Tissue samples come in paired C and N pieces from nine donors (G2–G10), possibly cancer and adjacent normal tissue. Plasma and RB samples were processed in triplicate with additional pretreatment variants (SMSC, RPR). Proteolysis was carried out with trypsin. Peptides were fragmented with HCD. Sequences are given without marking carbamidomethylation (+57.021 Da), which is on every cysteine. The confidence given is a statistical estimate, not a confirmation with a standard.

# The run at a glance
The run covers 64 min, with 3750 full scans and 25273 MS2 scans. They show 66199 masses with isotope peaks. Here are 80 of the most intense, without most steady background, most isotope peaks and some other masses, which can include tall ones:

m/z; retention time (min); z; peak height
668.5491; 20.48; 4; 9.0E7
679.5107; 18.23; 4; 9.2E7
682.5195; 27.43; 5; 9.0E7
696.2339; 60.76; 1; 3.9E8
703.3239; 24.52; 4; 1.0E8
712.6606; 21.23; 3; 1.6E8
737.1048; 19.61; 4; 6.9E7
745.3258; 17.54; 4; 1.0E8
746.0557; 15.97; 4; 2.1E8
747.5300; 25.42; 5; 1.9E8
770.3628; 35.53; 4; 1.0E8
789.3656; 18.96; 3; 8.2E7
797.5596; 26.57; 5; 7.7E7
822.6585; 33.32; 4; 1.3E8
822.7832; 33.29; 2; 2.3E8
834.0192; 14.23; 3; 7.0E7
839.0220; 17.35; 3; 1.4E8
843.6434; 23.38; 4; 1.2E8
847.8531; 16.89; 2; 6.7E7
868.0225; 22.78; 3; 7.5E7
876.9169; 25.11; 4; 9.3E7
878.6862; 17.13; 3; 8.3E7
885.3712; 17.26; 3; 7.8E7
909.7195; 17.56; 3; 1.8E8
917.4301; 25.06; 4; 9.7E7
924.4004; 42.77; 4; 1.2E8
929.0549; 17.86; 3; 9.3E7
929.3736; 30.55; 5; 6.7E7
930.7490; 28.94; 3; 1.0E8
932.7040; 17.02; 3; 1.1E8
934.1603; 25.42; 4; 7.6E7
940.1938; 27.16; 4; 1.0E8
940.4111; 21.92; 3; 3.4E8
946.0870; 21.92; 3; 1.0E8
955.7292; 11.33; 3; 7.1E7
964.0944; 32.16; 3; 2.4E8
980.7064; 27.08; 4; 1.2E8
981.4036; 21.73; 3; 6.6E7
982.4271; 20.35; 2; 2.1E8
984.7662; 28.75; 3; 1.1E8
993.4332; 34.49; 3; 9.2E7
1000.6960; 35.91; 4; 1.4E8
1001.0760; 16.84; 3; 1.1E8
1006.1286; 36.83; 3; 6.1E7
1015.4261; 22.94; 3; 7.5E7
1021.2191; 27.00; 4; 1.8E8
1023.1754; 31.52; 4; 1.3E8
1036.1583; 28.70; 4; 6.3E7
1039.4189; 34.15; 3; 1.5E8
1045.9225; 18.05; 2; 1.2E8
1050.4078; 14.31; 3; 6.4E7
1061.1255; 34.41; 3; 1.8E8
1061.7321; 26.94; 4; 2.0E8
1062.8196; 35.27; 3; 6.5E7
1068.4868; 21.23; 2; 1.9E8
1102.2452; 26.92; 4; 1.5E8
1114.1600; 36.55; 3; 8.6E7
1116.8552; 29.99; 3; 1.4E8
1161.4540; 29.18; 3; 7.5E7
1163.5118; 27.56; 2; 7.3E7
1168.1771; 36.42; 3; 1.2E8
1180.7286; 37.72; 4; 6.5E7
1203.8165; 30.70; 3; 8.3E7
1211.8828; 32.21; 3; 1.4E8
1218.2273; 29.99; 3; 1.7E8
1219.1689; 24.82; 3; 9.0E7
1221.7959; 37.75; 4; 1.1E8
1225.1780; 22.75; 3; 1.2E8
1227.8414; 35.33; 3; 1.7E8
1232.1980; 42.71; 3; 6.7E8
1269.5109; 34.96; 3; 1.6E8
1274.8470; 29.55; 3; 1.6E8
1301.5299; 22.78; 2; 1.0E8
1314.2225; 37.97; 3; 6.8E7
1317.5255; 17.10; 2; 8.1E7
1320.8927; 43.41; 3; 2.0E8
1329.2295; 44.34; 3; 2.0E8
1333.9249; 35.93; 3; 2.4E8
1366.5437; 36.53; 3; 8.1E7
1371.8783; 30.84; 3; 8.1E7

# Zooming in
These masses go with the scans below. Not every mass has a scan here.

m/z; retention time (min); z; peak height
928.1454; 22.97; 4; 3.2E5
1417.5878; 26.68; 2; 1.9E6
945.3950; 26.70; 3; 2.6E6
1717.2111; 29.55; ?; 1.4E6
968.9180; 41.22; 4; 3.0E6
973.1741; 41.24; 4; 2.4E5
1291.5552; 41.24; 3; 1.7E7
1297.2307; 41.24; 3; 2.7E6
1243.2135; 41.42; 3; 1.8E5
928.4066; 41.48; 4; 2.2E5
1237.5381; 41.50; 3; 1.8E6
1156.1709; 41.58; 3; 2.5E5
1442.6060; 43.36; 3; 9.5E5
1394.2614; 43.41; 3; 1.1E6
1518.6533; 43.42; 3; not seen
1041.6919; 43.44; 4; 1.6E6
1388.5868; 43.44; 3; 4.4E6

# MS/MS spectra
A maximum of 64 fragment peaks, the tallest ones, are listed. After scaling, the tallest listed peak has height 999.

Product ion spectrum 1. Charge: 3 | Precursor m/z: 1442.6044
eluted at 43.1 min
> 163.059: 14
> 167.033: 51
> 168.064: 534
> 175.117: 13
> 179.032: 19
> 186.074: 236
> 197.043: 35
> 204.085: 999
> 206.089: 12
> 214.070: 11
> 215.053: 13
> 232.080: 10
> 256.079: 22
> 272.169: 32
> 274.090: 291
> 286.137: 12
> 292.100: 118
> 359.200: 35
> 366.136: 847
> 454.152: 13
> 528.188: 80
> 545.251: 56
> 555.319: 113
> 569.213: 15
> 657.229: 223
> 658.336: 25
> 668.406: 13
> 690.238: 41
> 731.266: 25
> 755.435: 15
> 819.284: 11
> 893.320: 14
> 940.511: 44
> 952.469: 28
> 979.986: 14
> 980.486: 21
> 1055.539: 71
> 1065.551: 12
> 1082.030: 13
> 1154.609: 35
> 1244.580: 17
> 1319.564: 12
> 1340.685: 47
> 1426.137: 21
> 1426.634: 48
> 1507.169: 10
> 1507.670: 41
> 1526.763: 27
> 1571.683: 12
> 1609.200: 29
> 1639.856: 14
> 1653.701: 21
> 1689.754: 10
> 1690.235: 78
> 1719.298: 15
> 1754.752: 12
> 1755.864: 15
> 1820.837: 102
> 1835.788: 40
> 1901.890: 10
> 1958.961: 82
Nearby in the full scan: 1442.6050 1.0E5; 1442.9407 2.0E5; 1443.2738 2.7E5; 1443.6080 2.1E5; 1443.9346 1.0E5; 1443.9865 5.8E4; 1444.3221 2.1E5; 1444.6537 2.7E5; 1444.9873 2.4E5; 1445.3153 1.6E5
Putative IDs:
  YLGN[+2569.9046]ATAIFFLPDEGK | 0.90
Fragment matches:
y5: 545.251
y6: 658.336
y8: 952.469
y9: 1065.551
HexNAc-2H2O: 168.064
HexNAc-H2O: 186.074
HexNAc: 204.085
NeuAc-H2O: 274.090
NeuAc: 292.100
HexHexNAc: 366.136
Hex2HexNAc: 528.188
HexHexNAcNeuAc: 657.229
Y1^2: 979.986
Y0: 1755.864
Y1: 1958.961
Y1^2 iso1: 980.486

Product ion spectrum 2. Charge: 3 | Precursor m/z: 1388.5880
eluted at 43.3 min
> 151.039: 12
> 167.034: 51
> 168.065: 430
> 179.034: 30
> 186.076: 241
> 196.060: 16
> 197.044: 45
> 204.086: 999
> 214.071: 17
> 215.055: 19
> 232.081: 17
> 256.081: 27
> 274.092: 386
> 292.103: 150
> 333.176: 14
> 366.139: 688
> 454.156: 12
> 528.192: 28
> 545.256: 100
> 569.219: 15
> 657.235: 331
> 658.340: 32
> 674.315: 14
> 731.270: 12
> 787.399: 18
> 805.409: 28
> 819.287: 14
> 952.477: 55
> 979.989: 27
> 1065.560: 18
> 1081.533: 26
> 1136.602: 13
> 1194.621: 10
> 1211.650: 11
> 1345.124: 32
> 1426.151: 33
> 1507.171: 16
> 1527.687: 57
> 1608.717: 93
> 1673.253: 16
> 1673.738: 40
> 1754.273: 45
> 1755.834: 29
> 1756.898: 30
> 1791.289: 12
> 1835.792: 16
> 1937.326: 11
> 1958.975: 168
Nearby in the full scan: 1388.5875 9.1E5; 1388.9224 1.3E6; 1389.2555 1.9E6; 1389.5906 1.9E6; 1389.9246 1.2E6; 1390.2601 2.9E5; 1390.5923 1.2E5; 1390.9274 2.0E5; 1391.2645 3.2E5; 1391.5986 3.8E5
Putative IDs: unidentified

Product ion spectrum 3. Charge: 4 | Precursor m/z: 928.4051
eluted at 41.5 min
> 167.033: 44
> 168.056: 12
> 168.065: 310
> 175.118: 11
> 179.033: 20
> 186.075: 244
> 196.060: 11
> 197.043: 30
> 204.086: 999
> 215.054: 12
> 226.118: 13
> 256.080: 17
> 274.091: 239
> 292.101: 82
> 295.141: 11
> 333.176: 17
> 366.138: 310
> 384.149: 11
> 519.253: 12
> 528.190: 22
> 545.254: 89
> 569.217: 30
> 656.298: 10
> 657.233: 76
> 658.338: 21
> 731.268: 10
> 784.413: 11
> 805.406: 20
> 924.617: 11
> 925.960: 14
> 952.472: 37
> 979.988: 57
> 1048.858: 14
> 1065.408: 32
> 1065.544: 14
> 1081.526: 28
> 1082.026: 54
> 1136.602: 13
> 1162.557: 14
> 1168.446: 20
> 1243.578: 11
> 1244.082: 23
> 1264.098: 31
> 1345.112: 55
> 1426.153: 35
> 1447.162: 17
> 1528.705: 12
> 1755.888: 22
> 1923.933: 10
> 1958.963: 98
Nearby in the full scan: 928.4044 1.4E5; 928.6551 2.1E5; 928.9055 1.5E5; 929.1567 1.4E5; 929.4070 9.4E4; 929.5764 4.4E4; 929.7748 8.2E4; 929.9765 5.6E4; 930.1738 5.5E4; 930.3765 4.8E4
Putative IDs:
  YLGN[+1954.7036]ATAIFFLPDEGK | 0.90
Fragment matches:
y3: 333.176
y5: 545.254
y6: 658.338
y7: 805.406
y8: 952.472
y10: 1136.602
b5: 519.253
b10-17: 1081.526
HexNAc-2H2O: 168.065
HexNAc-H2O: 186.075
HexNAc: 204.086
NeuAc-H2O: 274.091
NeuAc: 292.101
HexHexNAc: 366.138
Hex2HexNAc: 528.190
HexHexNAcNeuAc: 657.233
Y1^2: 979.988
Y3^2: 1162.557
Y4^2: 1243.578
Y0: 1755.888
Y1: 1958.963
internal-FF: 295.141
Y4^2 iso1: 1244.082

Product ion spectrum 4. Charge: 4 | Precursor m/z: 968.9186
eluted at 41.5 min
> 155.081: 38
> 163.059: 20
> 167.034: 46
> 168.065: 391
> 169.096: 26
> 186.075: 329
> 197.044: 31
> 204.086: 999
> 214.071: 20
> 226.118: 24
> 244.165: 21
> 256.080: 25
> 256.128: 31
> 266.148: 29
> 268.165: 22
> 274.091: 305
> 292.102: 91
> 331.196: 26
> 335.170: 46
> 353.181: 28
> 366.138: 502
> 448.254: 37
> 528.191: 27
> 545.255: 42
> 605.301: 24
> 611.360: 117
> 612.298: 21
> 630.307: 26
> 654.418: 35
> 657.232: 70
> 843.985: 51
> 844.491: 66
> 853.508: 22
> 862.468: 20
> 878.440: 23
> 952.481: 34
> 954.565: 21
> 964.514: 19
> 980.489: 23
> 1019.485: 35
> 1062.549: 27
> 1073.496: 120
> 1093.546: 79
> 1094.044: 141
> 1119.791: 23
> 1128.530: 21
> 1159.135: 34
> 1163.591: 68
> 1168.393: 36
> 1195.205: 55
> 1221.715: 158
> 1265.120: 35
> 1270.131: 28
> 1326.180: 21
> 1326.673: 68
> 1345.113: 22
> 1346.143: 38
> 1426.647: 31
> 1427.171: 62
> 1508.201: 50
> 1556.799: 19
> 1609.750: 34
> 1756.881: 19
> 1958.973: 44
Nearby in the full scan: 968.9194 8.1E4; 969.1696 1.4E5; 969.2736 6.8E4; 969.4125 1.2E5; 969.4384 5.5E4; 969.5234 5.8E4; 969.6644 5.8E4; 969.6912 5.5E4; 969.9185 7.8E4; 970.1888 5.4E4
Putative IDs: no confident match

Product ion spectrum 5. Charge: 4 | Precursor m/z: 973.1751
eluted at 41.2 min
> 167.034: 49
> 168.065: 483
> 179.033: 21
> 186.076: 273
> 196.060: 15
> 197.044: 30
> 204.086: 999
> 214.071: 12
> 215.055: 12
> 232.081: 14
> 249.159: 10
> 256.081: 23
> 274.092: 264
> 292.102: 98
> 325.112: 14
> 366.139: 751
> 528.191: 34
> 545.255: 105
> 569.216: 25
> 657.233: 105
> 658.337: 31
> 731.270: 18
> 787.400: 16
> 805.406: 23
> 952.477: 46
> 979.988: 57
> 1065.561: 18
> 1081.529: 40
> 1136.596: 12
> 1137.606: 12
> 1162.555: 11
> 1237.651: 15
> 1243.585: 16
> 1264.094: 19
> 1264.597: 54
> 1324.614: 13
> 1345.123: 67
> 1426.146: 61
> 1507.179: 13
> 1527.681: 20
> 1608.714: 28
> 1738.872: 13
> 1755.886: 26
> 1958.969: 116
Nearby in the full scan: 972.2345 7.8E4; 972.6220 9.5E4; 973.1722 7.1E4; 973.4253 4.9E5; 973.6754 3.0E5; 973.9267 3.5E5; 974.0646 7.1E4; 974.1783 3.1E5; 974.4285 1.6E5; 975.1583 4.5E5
Putative IDs:
  YLGNATAIFFLPDEGK, glycosylated (about 2134 Da of glycan, composition uncertain) | 0.90
Fragment matches:
y5: 545.255
y6: 658.337
y7: 805.406
y8: 952.477
y9: 1065.561
y10: 1136.596
y11: 1237.651
b8-17: 787.400
b10-17: 1081.529
a2: 249.159
HexNAc-2H2O: 168.065
HexNAc-H2O: 186.076
HexNAc: 204.086
HexHexNAc: 366.139
Hex2HexNAc: 528.191
Y1^2: 979.988
Y3^2: 1162.555
Y4^2: 1243.585
Y5^2: 1324.614
Y0: 1755.886
Y1: 1958.969
y10 iso1: 1137.606

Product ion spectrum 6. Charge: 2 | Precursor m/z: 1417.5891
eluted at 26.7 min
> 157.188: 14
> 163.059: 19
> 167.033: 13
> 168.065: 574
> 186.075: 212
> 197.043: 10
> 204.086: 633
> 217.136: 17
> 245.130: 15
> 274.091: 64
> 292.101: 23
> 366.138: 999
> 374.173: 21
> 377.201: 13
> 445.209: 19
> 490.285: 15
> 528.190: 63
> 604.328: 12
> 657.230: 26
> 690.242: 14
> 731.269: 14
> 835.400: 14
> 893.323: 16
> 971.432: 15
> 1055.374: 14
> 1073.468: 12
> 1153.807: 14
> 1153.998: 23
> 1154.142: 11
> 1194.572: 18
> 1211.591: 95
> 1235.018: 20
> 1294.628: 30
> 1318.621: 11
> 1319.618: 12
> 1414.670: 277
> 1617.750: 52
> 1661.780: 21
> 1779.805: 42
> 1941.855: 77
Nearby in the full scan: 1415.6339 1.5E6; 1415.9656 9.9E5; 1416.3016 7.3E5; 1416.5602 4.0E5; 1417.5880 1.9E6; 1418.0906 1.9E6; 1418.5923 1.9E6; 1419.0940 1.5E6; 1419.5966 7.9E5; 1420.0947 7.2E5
Putative IDs:
  MLEAYNLTEK, glycosylated (about 1623 Da of glycan, composition uncertain) | 0.90
Fragment matches:
y3: 377.201
y4: 490.285
y5: 604.328
b2: 245.130
b3: 374.173
b4: 445.209
b7: 835.400
a2: 217.136
HexNAc-2H2O: 168.065
HexNAc-H2O: 186.075
HexNAc: 204.086
HexHexNAc: 366.138
Hex2HexNAc: 528.190
Y4^2: 971.432
Y0: 1211.591
Y1: 1414.670
Y2: 1617.750
Y3: 1779.805
Y4: 1941.855

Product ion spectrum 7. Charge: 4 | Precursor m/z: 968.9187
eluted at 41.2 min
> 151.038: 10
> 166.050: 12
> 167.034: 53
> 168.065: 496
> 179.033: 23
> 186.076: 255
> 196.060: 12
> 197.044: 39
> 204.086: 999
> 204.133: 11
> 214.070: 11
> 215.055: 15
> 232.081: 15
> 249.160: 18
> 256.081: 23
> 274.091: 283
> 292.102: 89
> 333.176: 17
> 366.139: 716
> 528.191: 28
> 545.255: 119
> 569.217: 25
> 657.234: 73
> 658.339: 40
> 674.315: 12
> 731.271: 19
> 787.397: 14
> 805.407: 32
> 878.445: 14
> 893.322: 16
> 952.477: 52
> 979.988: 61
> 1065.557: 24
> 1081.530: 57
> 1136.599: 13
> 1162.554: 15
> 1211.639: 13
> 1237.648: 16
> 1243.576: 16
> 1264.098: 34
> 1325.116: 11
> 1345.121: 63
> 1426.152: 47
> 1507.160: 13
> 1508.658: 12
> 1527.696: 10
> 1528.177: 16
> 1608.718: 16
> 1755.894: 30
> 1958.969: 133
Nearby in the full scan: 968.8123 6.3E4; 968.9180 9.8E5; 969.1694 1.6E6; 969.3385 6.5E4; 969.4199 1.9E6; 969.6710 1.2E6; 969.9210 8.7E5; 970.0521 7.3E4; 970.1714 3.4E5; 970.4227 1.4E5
Putative IDs:
  YLGN[+2116.7564]ATAIFFLPDEGK | 0.90
Fragment matches:
y2: 204.133
y3: 333.176
y5: 545.255
y6: 658.339
y7: 805.407
y8: 952.477
y9: 1065.557
y10: 1136.599
y11: 1237.648
b11: 1211.639
b7-17: 674.315
b8-17: 787.397
b10-17: 1081.530
a2: 249.160
HexNAc-2H2O: 168.065
HexNAc-H2O: 186.076
HexNAc: 204.086
NeuAc-H2O: 274.091
NeuAc: 292.102
HexHexNAc: 366.139
Hex2HexNAc: 528.191
HexHexNAcNeuAc: 657.234
Y0^2: 878.445
Y1^2: 979.988
Y3^2: 1162.554
Y4^2: 1243.576
Y0: 1755.894
Y1: 1958.969

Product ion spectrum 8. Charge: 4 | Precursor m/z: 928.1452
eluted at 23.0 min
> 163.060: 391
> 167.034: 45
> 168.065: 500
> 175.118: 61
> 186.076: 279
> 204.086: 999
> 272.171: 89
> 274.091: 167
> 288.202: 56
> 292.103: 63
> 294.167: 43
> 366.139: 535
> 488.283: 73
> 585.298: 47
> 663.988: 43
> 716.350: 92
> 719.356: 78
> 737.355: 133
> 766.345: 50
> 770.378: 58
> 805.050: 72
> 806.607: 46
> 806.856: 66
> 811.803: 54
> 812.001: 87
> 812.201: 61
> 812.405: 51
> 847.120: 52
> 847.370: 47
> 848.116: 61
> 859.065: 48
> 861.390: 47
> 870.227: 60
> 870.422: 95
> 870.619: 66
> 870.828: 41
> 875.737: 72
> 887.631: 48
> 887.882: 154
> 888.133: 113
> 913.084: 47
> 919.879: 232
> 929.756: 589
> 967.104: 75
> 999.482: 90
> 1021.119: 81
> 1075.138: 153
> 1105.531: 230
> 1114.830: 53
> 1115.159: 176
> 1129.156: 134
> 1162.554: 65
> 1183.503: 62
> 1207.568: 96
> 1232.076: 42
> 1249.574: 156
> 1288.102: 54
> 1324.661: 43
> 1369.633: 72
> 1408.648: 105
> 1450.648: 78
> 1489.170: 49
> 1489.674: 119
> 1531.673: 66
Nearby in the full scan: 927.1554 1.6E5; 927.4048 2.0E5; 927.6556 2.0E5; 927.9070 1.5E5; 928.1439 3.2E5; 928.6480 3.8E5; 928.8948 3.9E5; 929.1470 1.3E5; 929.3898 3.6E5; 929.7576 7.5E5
Putative IDs:
  HRPTAGAFNHSDLDAELR with an N-glycan of about 1703 Da, composition not settled | 0.90
Fragment matches:
y1: 175.118
y2: 288.202
y4: 488.283
b2: 294.167
y5-18: 585.298
y12-18: 1369.633
HexNAc-2H2O: 168.065
HexNAc-H2O: 186.076
HexNAc: 204.086
HexHexNAc: 366.139
Y1^3: 737.355
Y2^3: 805.050
Y3^3: 859.065
Y4^3: 913.084
Y5^3: 967.104
Y1^2: 1105.531
Y3^2: 1288.102

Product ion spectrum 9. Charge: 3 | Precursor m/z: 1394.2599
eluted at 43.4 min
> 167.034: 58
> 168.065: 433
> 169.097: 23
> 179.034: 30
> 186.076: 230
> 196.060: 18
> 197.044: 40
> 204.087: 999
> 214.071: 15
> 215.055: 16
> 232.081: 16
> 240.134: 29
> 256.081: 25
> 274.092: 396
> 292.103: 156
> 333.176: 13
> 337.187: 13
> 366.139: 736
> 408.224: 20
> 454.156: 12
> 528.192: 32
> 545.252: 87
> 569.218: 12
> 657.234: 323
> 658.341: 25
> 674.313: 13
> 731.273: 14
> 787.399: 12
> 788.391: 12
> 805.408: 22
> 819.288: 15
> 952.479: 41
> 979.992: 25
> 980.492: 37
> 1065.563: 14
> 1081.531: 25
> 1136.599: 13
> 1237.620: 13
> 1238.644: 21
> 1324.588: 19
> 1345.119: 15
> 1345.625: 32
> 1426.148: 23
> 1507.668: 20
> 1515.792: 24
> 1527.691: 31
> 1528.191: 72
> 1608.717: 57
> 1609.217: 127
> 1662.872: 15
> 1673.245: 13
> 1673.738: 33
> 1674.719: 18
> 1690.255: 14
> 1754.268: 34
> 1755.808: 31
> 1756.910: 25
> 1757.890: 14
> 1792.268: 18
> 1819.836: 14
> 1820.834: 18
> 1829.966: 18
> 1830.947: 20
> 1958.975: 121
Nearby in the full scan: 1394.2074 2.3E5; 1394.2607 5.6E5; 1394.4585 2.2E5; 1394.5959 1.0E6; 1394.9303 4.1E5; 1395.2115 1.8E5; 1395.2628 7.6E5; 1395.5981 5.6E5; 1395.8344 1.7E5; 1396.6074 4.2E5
Putative IDs: no confident match

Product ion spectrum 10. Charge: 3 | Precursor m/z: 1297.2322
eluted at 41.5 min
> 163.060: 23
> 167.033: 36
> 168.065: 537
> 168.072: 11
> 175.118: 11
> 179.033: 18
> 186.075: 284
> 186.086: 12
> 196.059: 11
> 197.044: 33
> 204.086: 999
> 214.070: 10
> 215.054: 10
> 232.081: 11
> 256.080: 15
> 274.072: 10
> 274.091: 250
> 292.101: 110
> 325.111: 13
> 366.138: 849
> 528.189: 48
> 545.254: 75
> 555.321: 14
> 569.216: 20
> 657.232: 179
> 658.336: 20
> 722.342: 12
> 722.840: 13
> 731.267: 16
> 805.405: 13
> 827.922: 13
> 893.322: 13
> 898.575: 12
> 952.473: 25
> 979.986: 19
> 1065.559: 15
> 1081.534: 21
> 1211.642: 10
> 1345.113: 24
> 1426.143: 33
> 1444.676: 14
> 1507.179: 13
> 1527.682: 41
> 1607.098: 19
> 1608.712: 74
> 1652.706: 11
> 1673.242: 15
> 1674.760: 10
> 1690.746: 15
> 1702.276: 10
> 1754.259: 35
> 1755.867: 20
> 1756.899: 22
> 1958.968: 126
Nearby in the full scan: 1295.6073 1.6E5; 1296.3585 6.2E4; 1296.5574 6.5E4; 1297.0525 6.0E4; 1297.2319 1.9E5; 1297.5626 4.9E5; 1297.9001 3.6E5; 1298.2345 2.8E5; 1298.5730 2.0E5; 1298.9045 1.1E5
Putative IDs: unknown

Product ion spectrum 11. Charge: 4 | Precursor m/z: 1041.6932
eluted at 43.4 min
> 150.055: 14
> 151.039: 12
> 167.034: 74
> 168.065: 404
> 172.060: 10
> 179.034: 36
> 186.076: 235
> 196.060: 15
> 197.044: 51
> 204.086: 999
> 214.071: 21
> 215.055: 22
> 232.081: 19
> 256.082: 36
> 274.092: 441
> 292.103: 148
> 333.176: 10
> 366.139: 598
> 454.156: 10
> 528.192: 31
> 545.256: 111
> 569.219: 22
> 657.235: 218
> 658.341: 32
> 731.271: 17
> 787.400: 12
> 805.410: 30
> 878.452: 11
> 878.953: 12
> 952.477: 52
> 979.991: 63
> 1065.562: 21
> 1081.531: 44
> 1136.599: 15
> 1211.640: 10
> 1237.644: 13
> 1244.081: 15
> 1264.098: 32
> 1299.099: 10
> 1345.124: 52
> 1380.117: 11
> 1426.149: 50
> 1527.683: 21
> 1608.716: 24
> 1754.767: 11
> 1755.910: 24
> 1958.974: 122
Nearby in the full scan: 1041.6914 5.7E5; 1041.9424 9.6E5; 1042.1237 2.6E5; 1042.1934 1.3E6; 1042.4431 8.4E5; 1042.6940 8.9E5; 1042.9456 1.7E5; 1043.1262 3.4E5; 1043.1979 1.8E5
Putative IDs:
  YLGN[+2407.8518]ATAIFFLPDEGK | 0.90
Fragment matches:
y3: 333.176
y5: 545.256
y6: 658.341
y7: 805.410
y8: 952.477
y9: 1065.562
y10: 1136.599
y11: 1237.644
b11: 1211.640
b8-17: 787.400
b10-17: 1081.531
HexNAc-2H2O: 168.065
HexNAc-H2O: 186.076
HexNAc: 204.086
NeuAc-H2O: 274.092
NeuAc: 292.103
HexHexNAc: 366.139
Hex2HexNAc: 528.192
HexHexNAcNeuAc: 657.235
Y0^2: 878.452
Y1^2: 979.991
Y1: 1958.974
Y0^2 iso1: 878.953

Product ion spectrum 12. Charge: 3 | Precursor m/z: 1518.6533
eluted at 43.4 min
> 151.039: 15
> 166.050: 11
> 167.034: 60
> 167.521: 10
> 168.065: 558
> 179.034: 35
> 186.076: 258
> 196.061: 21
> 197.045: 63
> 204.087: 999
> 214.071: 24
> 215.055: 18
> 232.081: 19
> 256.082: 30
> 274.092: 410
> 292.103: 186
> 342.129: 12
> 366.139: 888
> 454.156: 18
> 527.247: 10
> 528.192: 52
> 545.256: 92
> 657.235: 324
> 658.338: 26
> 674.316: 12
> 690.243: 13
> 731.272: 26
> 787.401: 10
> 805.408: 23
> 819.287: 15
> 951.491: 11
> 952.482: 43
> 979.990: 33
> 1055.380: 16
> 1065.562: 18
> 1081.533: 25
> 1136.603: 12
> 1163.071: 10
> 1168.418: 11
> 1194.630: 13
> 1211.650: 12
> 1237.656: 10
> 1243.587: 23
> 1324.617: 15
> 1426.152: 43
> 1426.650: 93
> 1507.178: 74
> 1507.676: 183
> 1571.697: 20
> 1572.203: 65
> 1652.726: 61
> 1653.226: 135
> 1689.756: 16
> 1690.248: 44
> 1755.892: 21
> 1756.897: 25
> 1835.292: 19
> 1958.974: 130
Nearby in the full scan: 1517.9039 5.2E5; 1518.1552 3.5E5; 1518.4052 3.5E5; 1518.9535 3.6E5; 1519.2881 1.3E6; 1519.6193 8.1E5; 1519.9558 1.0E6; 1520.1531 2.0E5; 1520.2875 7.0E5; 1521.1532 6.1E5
Putative IDs:
  YLGNATAIFFLPDEGK, glycosylated (about 2798 Da of glycan, composition uncertain) | 0.90
Fragment matches:
y5: 545.256
y6: 658.338
y7: 805.408
y8: 952.482
y9: 1065.562
y10: 1136.603
y11: 1237.656
b9: 951.491
b11: 1211.650
y5-18: 527.247
b7-17: 674.316
b8-17: 787.401
b10-17: 1081.533
b11-17: 1194.630
HexNAc-2H2O: 168.065
HexNAc-H2O: 186.076
HexNAc: 204.087
NeuAc-H2O: 274.092
NeuAc: 292.103
HexHexNAc: 366.139
Hex2HexNAc: 528.192
HexHexNAcNeuAc: 657.235
Y1^2: 979.990
Y4^2: 1243.587
Y5^2: 1324.617
Y0: 1755.892
Y1: 1958.974
internal-PDE: 342.129
Y0 iso1: 1756.897

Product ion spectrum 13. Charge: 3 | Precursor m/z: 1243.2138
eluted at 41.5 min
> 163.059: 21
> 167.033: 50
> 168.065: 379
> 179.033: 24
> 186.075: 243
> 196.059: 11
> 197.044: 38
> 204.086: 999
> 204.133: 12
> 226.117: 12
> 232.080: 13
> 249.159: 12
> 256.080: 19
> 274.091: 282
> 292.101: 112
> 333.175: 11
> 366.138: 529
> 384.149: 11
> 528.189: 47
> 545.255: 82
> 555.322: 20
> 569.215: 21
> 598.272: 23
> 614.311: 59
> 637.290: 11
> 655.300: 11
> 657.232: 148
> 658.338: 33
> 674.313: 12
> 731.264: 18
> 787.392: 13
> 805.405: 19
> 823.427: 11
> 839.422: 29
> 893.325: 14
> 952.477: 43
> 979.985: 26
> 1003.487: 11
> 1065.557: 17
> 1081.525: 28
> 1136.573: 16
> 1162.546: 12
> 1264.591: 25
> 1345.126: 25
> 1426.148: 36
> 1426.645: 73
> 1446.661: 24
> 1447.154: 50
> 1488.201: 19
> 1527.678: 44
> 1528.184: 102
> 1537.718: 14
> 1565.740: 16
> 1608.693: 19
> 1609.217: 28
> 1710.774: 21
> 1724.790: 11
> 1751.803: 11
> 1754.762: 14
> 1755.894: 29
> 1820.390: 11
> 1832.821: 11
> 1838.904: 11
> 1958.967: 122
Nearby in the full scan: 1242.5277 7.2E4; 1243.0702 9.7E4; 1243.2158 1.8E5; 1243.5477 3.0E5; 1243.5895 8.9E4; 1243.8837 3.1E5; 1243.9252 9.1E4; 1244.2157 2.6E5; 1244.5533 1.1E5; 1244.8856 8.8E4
Putative IDs:
  YLGNATAIFFLPDEGK carrying about 1972 Da of N-glycan of unsettled composition | 0.90
Fragment matches:
y2: 204.133
y3: 333.175
y5: 545.255
y6: 658.338
y7: 805.405
y8: 952.477
y9: 1065.557
b7-17: 674.313
b8-17: 787.392
b10-17: 1081.525
a2: 249.159
HexNAc-2H2O: 168.065
HexNAc-H2O: 186.075
HexNAc: 204.086
HexHexNAc: 366.138
Hex2HexNAc: 528.189
Y1^2: 979.985
Y3^2: 1162.546
Y0: 1755.894
Y1: 1958.967

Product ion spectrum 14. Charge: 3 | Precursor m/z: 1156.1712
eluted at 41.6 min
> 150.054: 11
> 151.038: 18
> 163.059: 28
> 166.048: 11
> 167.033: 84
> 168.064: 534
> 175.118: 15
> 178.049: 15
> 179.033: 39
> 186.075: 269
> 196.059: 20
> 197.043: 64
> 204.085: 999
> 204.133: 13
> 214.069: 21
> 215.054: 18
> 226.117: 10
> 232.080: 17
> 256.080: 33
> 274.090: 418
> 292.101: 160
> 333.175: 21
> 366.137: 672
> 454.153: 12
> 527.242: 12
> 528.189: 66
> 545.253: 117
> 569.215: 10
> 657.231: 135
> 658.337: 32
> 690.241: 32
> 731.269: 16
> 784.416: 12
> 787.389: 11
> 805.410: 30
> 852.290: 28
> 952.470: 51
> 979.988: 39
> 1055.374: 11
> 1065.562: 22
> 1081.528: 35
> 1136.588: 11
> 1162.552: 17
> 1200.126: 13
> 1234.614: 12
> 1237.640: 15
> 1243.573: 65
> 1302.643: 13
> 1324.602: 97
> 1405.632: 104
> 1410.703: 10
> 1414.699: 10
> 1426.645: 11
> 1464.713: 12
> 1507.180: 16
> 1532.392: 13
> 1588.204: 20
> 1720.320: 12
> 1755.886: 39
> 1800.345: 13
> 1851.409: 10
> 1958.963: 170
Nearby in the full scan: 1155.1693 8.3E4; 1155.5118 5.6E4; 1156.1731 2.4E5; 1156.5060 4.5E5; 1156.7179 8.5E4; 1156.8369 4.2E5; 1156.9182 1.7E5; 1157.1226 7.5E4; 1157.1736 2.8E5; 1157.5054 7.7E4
Putative IDs:
  YLGN[+1710.5977]ATAIFFLPDEGK | 0.90
Fragment matches:
y2: 204.133
y3: 333.175
y5: 545.253
y6: 658.337
y7: 805.410
y8: 952.470
y9: 1065.562
y10: 1136.588
y11: 1237.640
y5-18: 527.242
b8-17: 787.389
b10-17: 1081.528
HexNAc-2H2O: 168.064
HexNAc-H2O: 186.075
HexNAc: 204.085
NeuAc-H2O: 274.090
NeuAc: 292.101
HexHexNAc: 366.137
Hex2HexNAc: 528.189
HexHexNAcNeuAc: 657.231
Y1^2: 979.988
Y3^2: 1162.552
Y4^2: 1243.573
Y5^2: 1324.602
Y0: 1755.886
Y1: 1958.963

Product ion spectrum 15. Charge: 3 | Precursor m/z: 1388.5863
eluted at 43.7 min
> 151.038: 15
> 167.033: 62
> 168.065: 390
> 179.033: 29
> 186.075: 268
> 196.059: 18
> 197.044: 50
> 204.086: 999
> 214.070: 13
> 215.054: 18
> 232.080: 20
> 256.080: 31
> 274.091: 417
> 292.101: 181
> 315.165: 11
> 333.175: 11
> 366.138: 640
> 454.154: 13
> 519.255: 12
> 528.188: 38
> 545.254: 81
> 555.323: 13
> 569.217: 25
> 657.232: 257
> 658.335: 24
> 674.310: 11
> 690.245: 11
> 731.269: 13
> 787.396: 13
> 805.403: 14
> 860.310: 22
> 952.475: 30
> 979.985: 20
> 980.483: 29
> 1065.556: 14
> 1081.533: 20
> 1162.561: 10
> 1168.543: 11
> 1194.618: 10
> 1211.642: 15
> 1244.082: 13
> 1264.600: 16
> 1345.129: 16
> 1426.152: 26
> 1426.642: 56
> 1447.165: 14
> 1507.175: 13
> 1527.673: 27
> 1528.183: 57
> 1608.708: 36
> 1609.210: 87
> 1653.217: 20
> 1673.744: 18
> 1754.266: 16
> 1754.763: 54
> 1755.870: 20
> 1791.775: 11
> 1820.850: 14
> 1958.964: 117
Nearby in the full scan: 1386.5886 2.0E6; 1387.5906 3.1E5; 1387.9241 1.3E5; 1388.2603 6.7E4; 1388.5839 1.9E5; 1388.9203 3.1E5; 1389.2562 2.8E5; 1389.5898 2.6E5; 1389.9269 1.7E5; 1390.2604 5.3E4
Putative IDs:
  YLGN[+2407.8518]ATAIFFLPDEGK | 0.90
Fragment matches:
y3: 333.175
y5: 545.254
y6: 658.335
y7: 805.403
y8: 952.475
y9: 1065.556
b5: 519.255
b11: 1211.642
y3-18: 315.165
b7-17: 674.310
b8-17: 787.396
b10-17: 1081.533
b11-17: 1194.618
HexNAc-2H2O: 168.065
HexNAc-H2O: 186.075
HexNAc: 204.086
NeuAc-H2O: 274.091
NeuAc: 292.101
HexHexNAc: 366.138
Hex2HexNAc: 528.188
HexHexNAcNeuAc: 657.232
Y1^2: 979.985
Y3^2: 1162.561
Y0: 1755.870
Y1: 1958.964
Y1^2 iso1: 980.483

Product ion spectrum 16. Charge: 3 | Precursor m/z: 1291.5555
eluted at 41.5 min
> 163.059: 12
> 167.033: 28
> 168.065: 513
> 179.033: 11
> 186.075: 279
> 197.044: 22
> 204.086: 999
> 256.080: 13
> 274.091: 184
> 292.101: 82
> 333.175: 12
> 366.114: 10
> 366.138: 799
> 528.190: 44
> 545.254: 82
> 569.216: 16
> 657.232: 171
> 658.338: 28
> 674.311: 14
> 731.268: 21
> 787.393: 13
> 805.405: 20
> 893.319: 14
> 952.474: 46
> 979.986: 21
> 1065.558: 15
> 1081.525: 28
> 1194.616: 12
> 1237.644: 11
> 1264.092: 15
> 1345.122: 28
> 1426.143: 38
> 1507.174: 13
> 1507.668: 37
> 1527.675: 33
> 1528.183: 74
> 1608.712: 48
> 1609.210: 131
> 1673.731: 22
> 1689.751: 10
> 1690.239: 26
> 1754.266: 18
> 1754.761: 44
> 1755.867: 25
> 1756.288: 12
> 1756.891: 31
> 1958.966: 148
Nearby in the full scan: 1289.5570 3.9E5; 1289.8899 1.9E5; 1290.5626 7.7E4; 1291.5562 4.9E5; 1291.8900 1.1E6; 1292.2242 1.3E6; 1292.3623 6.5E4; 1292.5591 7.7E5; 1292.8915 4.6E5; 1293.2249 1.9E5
Putative IDs: no confident match

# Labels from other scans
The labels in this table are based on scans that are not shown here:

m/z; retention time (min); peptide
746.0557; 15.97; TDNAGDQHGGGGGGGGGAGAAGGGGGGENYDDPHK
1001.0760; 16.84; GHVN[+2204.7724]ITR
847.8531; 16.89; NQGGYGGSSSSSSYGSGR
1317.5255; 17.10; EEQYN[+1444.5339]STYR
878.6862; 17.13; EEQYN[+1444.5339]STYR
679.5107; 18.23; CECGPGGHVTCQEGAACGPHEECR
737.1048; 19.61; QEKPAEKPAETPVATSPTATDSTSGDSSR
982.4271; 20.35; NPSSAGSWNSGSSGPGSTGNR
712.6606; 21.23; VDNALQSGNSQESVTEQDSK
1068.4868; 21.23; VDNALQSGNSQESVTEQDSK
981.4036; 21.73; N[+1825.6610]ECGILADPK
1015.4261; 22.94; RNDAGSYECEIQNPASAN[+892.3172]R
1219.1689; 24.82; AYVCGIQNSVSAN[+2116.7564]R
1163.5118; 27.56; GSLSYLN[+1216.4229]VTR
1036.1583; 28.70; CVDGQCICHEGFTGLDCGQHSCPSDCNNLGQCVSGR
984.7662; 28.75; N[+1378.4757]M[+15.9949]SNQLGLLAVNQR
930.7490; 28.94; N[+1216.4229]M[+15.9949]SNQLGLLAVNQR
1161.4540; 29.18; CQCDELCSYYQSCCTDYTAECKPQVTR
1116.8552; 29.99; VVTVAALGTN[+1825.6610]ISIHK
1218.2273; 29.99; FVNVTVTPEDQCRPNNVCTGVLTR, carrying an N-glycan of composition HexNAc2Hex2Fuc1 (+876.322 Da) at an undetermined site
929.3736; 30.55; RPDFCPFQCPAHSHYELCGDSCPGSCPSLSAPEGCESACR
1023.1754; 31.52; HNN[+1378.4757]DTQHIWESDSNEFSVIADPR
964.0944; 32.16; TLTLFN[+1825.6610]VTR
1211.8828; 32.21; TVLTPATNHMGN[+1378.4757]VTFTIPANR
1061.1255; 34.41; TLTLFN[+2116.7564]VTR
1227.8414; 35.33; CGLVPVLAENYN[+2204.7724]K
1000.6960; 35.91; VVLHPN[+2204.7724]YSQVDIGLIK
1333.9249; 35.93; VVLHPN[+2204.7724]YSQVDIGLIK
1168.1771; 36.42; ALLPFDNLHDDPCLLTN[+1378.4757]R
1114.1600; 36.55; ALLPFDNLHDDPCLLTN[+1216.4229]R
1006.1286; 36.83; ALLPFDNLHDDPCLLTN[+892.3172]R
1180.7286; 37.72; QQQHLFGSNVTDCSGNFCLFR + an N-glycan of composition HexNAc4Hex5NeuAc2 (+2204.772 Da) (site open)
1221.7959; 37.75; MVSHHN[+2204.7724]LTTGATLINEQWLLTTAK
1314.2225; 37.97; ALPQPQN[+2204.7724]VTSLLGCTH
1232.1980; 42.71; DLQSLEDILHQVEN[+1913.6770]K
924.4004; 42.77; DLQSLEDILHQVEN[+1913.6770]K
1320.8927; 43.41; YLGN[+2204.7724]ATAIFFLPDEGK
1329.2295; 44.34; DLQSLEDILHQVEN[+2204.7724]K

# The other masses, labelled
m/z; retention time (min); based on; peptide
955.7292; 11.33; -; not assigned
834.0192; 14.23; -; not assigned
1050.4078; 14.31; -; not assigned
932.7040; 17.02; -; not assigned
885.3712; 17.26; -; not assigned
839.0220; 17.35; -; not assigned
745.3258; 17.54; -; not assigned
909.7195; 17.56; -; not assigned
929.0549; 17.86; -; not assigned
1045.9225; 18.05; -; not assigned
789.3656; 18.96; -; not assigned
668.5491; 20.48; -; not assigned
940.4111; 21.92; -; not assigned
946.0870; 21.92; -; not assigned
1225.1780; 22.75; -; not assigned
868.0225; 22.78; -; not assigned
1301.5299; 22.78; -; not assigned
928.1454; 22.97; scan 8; HRPTAGAFNHSDLDAELR carrying about 1703 Da of N-glycan of unsettled composition
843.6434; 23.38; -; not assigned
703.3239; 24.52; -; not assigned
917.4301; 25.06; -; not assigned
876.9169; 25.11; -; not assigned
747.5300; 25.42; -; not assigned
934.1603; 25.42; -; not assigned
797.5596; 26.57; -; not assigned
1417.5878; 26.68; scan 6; MLEAYNLTEK, glycosylated (about 1623 Da of glycan, composition uncertain)
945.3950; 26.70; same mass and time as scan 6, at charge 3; MLEAYNLTEK carrying about 1623 Da of N-glycan of unsettled composition
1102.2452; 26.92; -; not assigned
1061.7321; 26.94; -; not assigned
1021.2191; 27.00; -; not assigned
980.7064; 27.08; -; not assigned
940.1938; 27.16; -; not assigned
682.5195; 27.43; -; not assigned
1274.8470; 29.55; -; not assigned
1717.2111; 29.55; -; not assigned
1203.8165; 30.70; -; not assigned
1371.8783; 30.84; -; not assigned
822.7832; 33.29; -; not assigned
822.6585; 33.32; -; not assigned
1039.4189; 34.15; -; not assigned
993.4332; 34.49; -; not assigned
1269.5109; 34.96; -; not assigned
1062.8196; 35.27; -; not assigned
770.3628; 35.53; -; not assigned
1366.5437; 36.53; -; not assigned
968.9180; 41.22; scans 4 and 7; YLGN[+2116.7564]ATAIFFLPDEGK
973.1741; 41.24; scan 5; YLGNATAIFFLPDEGK plus an N-glycan near 2134 Da; its composition is open
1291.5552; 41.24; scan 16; not assigned
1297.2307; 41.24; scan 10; not assigned
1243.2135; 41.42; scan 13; YLGNATAIFFLPDEGK, glycosylated (about 1972 Da of glycan, composition uncertain)
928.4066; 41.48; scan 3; YLGN[+1954.7036]ATAIFFLPDEGK
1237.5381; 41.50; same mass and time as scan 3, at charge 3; YLGN[+1954.7036]ATAIFFLPDEGK
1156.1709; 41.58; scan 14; YLGN[+1710.5977]ATAIFFLPDEGK
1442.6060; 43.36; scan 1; YLGN[+2569.9046]ATAIFFLPDEGK
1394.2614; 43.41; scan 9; not assigned
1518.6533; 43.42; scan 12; YLGNATAIFFLPDEGK carrying about 2798 Da of N-glycan of unsettled composition
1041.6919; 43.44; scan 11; YLGN[+2407.8518]ATAIFFLPDEGK
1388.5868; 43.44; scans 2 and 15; YLGN[+2407.8518]ATAIFFLPDEGK
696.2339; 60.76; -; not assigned